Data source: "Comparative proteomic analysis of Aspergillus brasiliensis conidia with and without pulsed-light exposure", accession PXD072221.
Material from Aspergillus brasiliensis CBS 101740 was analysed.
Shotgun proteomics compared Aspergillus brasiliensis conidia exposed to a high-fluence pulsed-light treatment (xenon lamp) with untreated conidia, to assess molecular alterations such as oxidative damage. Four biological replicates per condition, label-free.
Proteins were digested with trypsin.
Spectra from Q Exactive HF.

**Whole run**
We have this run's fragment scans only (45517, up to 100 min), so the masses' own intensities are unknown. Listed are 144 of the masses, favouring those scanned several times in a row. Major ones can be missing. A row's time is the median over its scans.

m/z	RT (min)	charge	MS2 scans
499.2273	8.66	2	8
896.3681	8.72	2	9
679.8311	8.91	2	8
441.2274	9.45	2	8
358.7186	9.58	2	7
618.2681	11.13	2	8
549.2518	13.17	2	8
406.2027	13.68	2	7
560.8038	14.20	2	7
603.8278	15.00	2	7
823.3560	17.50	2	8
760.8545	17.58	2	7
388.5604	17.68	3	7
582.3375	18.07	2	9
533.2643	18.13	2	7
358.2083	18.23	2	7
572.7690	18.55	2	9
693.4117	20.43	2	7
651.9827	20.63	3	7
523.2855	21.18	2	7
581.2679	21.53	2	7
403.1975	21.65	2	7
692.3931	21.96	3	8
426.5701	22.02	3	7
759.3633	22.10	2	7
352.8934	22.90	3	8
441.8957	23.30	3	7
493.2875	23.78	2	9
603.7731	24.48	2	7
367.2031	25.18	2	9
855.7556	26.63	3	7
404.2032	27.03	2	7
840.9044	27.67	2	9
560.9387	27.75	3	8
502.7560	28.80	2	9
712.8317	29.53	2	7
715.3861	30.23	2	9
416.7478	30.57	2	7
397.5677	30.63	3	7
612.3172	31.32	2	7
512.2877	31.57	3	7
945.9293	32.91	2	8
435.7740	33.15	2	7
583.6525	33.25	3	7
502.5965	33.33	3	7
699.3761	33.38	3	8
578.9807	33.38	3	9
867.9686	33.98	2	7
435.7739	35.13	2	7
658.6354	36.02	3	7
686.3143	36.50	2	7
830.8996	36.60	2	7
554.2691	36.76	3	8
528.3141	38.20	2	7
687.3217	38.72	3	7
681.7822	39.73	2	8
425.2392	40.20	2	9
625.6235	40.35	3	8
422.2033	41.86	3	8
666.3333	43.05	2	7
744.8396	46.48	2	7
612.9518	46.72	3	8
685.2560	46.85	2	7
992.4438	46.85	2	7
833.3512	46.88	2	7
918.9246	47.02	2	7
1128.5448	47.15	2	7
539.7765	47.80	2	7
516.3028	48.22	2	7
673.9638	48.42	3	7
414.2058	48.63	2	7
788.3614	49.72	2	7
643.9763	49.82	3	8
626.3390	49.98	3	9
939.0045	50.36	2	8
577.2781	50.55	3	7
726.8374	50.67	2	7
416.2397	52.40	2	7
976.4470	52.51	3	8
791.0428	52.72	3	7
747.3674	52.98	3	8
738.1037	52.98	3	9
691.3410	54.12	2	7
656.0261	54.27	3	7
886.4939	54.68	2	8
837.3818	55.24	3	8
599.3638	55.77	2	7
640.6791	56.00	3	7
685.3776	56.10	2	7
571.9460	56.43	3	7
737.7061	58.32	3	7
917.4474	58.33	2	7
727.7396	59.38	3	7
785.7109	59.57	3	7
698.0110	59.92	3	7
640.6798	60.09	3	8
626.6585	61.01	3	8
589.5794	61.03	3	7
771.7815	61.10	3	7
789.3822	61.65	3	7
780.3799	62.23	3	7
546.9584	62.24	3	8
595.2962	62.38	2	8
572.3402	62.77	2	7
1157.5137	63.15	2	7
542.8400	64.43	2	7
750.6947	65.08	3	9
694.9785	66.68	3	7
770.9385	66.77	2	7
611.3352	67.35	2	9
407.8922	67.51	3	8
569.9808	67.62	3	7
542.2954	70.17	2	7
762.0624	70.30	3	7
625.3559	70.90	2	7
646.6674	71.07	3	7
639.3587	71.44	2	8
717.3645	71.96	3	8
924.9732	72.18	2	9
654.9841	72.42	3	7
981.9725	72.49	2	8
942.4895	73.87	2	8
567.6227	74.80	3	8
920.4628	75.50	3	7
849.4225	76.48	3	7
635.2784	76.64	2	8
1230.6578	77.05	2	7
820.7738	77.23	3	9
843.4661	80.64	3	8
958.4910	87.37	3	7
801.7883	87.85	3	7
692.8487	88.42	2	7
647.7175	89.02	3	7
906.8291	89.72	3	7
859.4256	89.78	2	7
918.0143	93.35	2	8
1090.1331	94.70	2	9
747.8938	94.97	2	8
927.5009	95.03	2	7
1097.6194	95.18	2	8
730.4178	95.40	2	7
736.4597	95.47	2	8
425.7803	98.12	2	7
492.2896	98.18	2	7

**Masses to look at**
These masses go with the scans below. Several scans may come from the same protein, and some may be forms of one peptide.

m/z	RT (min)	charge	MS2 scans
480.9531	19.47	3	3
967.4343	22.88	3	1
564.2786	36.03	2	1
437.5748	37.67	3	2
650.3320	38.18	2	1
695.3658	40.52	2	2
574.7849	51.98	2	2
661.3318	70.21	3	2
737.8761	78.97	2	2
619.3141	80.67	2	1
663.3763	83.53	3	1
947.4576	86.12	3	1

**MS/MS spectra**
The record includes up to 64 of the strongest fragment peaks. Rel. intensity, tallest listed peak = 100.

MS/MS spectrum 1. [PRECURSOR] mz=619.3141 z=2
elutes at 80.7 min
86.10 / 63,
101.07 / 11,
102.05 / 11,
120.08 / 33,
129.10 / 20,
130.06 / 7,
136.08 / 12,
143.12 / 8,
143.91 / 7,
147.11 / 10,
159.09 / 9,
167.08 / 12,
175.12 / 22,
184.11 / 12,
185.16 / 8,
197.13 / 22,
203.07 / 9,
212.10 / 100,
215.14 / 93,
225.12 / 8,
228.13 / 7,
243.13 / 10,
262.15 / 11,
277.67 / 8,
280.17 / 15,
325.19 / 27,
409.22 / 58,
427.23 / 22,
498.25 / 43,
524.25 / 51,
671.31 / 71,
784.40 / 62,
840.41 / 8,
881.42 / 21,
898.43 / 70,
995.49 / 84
Explained peaks: 175.12 is y1+ +R, 262.15 is y2+ +S, 409.22 is y3+ +F, 524.25 is y4+ +D, 671.31 is y5+ +F, 784.40 is y6+ +L, 898.43 is y7+ +N, 995.49 is y8+ +P, 498.25 is y8++, 243.13 is b2+ +EL, 881.42 is y7-NH3+, 225.12 is b2-H2O+, 102.05 is a1+, 215.14 is a2+, 184.11 is int(PN-CO), 212.10 is int(PN), 228.13 is int(NL), 325.19 is int(LPN), 86.10 is imm L/I, 120.08 is imm F
Peptide candidates:
1. ELPNLFDFSR - 0.99
Source protein: Protein kinase domain-containing protein (ASPBRDRAFT_198794, A0A1L9UC55)

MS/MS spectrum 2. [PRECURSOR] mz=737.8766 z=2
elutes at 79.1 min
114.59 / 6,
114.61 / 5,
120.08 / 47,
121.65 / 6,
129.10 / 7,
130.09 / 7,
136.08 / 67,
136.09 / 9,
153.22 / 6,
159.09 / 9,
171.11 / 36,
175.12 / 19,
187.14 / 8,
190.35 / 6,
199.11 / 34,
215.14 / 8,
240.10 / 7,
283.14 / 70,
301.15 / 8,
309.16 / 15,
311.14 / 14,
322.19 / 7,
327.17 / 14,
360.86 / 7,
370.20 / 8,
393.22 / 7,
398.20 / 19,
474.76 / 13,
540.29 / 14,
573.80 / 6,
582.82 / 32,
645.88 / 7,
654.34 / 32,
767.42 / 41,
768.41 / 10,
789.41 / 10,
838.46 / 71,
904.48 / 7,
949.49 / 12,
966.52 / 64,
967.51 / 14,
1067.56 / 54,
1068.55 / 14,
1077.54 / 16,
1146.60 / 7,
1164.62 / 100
Explained peaks: 175.12 is y1+ +R, 322.19 is y2+ +F, 393.22 is y3+ +A, 540.29 is y4+ +F, 654.34 is y5+ +N, 767.42 is y6+ +L, 838.46 is y7+ +A, 966.52 is y8+ +Q, 1067.56 is y9+ +T, 1164.62 is y10+ +P, 582.82 is y10++, 311.14 is b2+ +YF, 949.49 is y8-NH3+, 1146.60 is y10-H2O+, 573.80 is y10-H2O++, 283.14 is a2+, 171.11 is int(PT-CO), 199.11 is int(PT), 301.15 is int(TQA), 309.16 is int(PTQ-H2O), 327.17 is int(PTQ), 398.20 is int(PTQA), 120.08 is imm F, 136.08 is imm Y
Peptide candidates:
1. YFPTQALNFAFR - 0.99
Source protein: ADP/ATP translocase (ASPBRDRAFT_44794, A0A1L9UFY7)

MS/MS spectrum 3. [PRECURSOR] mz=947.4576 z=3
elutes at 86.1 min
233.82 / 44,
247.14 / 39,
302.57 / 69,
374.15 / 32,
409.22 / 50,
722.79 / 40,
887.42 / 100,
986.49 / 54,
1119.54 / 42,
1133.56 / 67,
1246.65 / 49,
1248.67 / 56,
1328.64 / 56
Explained peaks: 409.22 is y3+ +YAR, 887.42 is y7+, 986.49 is y8+ +V, 1133.56 is y9+ +F, 1246.65 is y10+ +L, 247.14 is int(FV)
Peptide candidates:
1. WMM(ox)GNLASGGAAGATSLLFVYSLDYAR with an M+2 precursor - 0.25
2. WM(ox)MGNLASGGAAGATSLLFVYSLDYAR with an M+2 precursor - 0.25
3. W(ox)MMGNLASGGAAGATSLLFVYSLDYAR with an M+2 precursor - 0.05
4. WM(ox)MGN(deam)LASGGAAGATSLLFVYSLDYAR with an M+1 precursor - 0.05
Source protein: ADP/ATP translocase (ASPBRDRAFT_44794, A0A1L9UFY7), if the peptide is right

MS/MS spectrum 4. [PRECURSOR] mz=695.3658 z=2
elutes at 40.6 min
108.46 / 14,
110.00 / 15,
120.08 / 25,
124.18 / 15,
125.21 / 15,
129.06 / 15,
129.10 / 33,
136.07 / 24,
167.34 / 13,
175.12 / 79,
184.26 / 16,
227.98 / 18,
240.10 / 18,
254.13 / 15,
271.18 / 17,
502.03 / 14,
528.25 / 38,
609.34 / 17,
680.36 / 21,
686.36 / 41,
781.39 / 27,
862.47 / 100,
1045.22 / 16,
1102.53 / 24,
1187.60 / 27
Explained peaks: 175.12 is y1+ +R, 609.34 is y5+, 862.47 is y8+ +PGV, 528.25 is b4+, 781.39 is b7+ +PGV, 1102.53 is b10+ +FSS, 271.18 is y2-NH3+, 240.10 is b2-H2O+, 686.36 is precursor-H2O++, 120.08 is imm F
Peptide candidates:
1. (ac)-SQNRPGVFSSLR - 0.90
Source protein: Protein kinase domain-containing protein (ASPBRDRAFT_198794, A0A1L9UC55)

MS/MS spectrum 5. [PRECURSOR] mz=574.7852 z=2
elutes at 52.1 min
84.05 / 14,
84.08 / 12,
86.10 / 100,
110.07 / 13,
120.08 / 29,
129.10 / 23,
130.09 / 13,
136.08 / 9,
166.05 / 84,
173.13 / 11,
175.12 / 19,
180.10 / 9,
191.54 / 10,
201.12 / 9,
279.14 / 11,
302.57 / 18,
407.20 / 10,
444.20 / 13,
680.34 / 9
Explained peaks: 166.05 is y1+ +M(ox), 279.14 is y2+ +L, 407.20 is y4+ +AG, 201.12 is b2+ +LS, 444.20 is b4+ +EN, 173.13 is a2+, 84.05 is imm E-H2O, 86.10 is imm L/I
Peptide candidates:
1. LSENLNAAGLM(ox) - 0.99
Source protein: MARVEL domain-containing protein (ASPBRDRAFT_52225, A0A1L9UYM4)

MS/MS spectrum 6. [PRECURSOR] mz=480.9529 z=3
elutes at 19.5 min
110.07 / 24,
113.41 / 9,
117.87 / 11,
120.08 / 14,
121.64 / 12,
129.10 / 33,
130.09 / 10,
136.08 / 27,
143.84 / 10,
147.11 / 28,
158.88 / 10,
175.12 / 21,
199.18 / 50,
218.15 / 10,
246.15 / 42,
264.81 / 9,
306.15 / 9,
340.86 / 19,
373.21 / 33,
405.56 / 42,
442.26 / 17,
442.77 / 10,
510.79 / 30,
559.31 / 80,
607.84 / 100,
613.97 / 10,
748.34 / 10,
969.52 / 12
Explained peaks: 175.12 is y1+ +R, 246.15 is y2+ +A, 559.31 is y5+ +ALE, 442.26 is y8++ +ARP, 510.79 is y9++ +H, 373.21 is y10+++ +P, 607.84 is y11++ +P, 405.56 is y11+++, 199.18 is a2+, 306.15 is int(PHA), 110.07 is imm H
Peptide candidates:
1. LIPPHARPALEAR - 0.99
Source protein: Protein kinase domain-containing protein (ASPBRDRAFT_198794, A0A1L9UC55)

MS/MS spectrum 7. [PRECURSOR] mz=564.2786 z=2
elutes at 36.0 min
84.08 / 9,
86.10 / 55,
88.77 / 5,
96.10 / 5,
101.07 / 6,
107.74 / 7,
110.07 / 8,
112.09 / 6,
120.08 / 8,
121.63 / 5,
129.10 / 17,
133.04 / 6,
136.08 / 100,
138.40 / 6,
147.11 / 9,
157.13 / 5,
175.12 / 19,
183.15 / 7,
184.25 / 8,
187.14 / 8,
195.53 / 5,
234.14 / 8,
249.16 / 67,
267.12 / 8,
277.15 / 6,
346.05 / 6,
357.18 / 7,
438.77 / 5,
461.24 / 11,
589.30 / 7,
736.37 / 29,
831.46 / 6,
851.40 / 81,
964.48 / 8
Explained peaks: 175.12 is y1+ +R, 461.24 is y4+ +NAT, 589.30 is y5+ +Q, 736.37 is y6+ +F, 851.40 is y7+ +D, 964.48 is y8+ +I, 277.15 is b2+ +YI, 249.16 is a2+, 86.10 is imm L/I, 101.07 is imm Q, 112.09 is imm R-NH3, 120.08 is imm F, 136.08 is imm Y
Peptide candidates:
1. YIDFQNATR - 0.99
Source protein: FAD-binding PCMH-type domain-containing protein (ASPBRDRAFT_46593, A0A1L9U9V7)

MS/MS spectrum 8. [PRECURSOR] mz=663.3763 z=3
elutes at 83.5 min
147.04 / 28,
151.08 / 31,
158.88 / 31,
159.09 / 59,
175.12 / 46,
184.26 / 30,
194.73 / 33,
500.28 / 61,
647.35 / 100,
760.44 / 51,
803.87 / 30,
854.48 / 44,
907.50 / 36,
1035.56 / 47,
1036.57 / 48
Explained peaks: 175.12 is y1+ +R, 500.28 is y4+ +PLD, 647.35 is y5+ +F, 760.44 is y6+ +I, 907.50 is y7+ +F, 1035.56 is y9+ +GA, 854.48 is b7+, 159.09 is imm W
Peptide candidates:
1. KQQGLIWVGAFIFPLDR - 0.90
Source protein: FAD-binding PCMH-type domain-containing protein (ASPBRDRAFT_46593, A0A1L9U9V7)

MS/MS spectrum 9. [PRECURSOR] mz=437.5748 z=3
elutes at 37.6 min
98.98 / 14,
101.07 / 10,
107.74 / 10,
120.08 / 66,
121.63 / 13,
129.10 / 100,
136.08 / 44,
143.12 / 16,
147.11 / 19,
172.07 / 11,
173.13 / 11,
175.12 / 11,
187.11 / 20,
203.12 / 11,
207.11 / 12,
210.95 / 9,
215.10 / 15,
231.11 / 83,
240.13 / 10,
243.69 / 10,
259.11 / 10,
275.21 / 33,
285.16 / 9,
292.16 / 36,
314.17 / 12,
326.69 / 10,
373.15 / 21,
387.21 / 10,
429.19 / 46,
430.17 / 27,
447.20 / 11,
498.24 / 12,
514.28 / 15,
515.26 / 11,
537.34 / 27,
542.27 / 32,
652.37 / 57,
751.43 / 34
Explained peaks: 147.11 is y1+ +K, 275.21 is y2+ +K, 537.34 is y4+ +VY, 652.37 is y5+ +D, 326.69 is y5++, 751.43 is y6+ +V, 447.20 is b4+, 129.10 is y1-H2O+, 259.11 is b2-NH3+, 373.15 is b3-NH3+, 429.19 is b4-H2O+, 430.17 is b4-NH3+, 542.27 is b5-H2O+, 101.07 is a1+, 172.07 is int(NG), 187.11 is int(VD-CO), 215.10 is int(VD), 285.16 is int(NGL), 292.16 is int(YK), 314.17 is int(VDV), 120.08 is imm F, 136.08 is imm Y
Peptide candidates:
1. QFNGLVDVYKK - 0.99
Source protein: ADP/ATP translocase (ASPBRDRAFT_44794, A0A1L9UFY7)

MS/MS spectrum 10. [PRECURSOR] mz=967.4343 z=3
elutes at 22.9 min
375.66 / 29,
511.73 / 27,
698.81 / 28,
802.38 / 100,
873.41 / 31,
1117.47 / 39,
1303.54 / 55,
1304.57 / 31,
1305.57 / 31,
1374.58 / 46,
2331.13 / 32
Explained peaks: 802.38 is y6+, 873.41 is y7+ +A, 1117.47 is y9+ +DE, 1303.54 is y11+ +GE, 1374.58 is y12+ +A
Peptide candidates:
1. TVHQTKAEGDAQEEAGEDEAPEWSQR with an M+2 precursor - 0.55
Source protein: Cupin type-2 domain-containing protein (ASPBRDRAFT_40727, A0A1L9UN04), if the peptide is right

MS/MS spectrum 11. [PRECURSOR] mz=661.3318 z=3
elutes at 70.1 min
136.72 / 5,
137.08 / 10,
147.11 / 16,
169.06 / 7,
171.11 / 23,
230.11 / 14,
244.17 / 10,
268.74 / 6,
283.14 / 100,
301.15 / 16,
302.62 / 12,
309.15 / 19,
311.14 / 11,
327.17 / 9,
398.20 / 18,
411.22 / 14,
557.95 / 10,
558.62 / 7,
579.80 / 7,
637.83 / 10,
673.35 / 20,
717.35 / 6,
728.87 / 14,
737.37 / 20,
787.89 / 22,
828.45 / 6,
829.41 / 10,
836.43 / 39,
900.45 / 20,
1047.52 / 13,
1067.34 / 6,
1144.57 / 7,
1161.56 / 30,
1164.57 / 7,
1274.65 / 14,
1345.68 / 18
Compared with scan 2, the neutral mass is about 507.23 Da heavier. Shared peaks include that scan's b2+. Shifted by that mass: that scan's y2+ to 829.41 (y6+ here), y3+ to 900.45 (y7+ here), y4+ to 1047.52 (y8+ here), y5+ to 1161.56 (y9+ here), y6+ to 1274.65 (y10+ here).
Explained peaks: 147.11 is y1+ +K, 411.22 is y3+ +TY, 829.41 is y6+ +FRD, 900.45 is y7+ +A, 1047.52 is y8+ +F, 1161.56 is y9+ +N, 1274.65 is y10+ +L, 637.83 is y10++, 1345.68 is y11+ +A, 673.35 is y11++, 737.37 is y12++ +Q, 787.89 is y13++ +T, 557.95 is y14+++ +P, 311.14 is b2+ +YF, 728.87 is b12++, 283.14 is a2+, 230.11 is int(TQ), 301.15 is int(TQA), 309.15 is int(PTQ-H2O), 327.17 is int(PTQ), 398.20 is int(PTQA)
Peptide candidates:
1. YFPTQALNFAFRDTYK - 0.99
Source protein: ADP/ATP translocase (ASPBRDRAFT_44794, A0A1L9UFY7)

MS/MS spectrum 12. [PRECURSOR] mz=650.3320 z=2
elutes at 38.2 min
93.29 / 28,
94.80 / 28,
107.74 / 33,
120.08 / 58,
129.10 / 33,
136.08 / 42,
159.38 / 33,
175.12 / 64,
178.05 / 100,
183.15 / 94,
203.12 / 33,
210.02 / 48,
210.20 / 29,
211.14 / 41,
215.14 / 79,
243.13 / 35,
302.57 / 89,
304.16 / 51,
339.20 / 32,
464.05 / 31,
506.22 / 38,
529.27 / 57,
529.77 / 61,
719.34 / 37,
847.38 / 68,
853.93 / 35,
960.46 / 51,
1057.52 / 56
Explained peaks: 175.12 is y1+ +R, 304.16 is y2+ +E, 506.22 is y4+ +SD, 719.34 is y6+ +NV, 847.38 is y7+ +Q, 960.46 is y8+ +I, 1057.52 is y9+ +P, 529.27 is y9++, 243.13 is b2+ +EL, 215.14 is a2+, 339.20 is int(PIQ)
Peptide candidates:
1. ELPIQNVSDER - 0.99
Source protein: FAD-binding PCMH-type domain-containing protein (ASPBRDRAFT_46593, A0A1L9U9V7)

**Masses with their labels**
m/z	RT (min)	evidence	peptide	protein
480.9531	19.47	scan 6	LIPPHARPALEAR	Protein kinase domain-containing protein (A0A1L9UC55)
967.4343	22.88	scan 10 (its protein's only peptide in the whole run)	TVHQTKAEGDAQEEAGEDEAPEWSQR with an M+2 precursor (uncertain)	Cupin type-2 domain-containing protein (A0A1L9UN04), if the peptide is right (rests on one peptide)
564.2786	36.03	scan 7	YIDFQNATR	FAD-binding PCMH-type domain-containing protein (A0A1L9U9V7)
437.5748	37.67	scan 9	QFNGLVDVYKK	ADP/ATP translocase (A0A1L9UFY7)
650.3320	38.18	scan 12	ELPIQNVSDER	FAD-binding PCMH-type domain-containing protein (A0A1L9U9V7)
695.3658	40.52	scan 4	(ac)-SQNRPGVFSSLR	Protein kinase domain-containing protein (A0A1L9UC55)
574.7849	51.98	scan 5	LSENLNAAGLM(ox)	MARVEL domain-containing protein (A0A1L9UYM4)
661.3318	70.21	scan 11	YFPTQALNFAFRDTYK	ADP/ATP translocase (A0A1L9UFY7)
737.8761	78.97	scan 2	YFPTQALNFAFR	ADP/ATP translocase (A0A1L9UFY7)
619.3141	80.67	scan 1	ELPNLFDFSR	Protein kinase domain-containing protein (A0A1L9UC55)
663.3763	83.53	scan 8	KQQGLIWVGAFIFPLDR	FAD-binding PCMH-type domain-containing protein (A0A1L9U9V7)
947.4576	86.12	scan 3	WMM(ox)GNLASGGAAGATSLLFVYSLDYAR with an M+2 precursor (only a guess)	ADP/ATP translocase (A0A1L9UFY7), if the peptide is right

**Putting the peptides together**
- Scans 1, 4 and 6: 3 peptides of Protein kinase domain-containing protein (ASPBRDRAFT_198794, A0A1L9UC55). These scans cover residues 2-13, 340-349 and 362-374 of its 394 residues.
- Scans 2, 9 and 11: 3 peptides of ADP/ATP translocase (ASPBRDRAFT_44794, A0A1L9UFY7). These scans cover residues 41-56 and 114-124 of its 267 residues. Scan 3 may belong here too.
- Scans 7, 8 and 12: 3 peptides of FAD-binding PCMH-type domain-containing protein (ASPBRDRAFT_46593, A0A1L9U9V7). These scans cover residues 216-232, 299-309 and 417-425 of its 466 residues.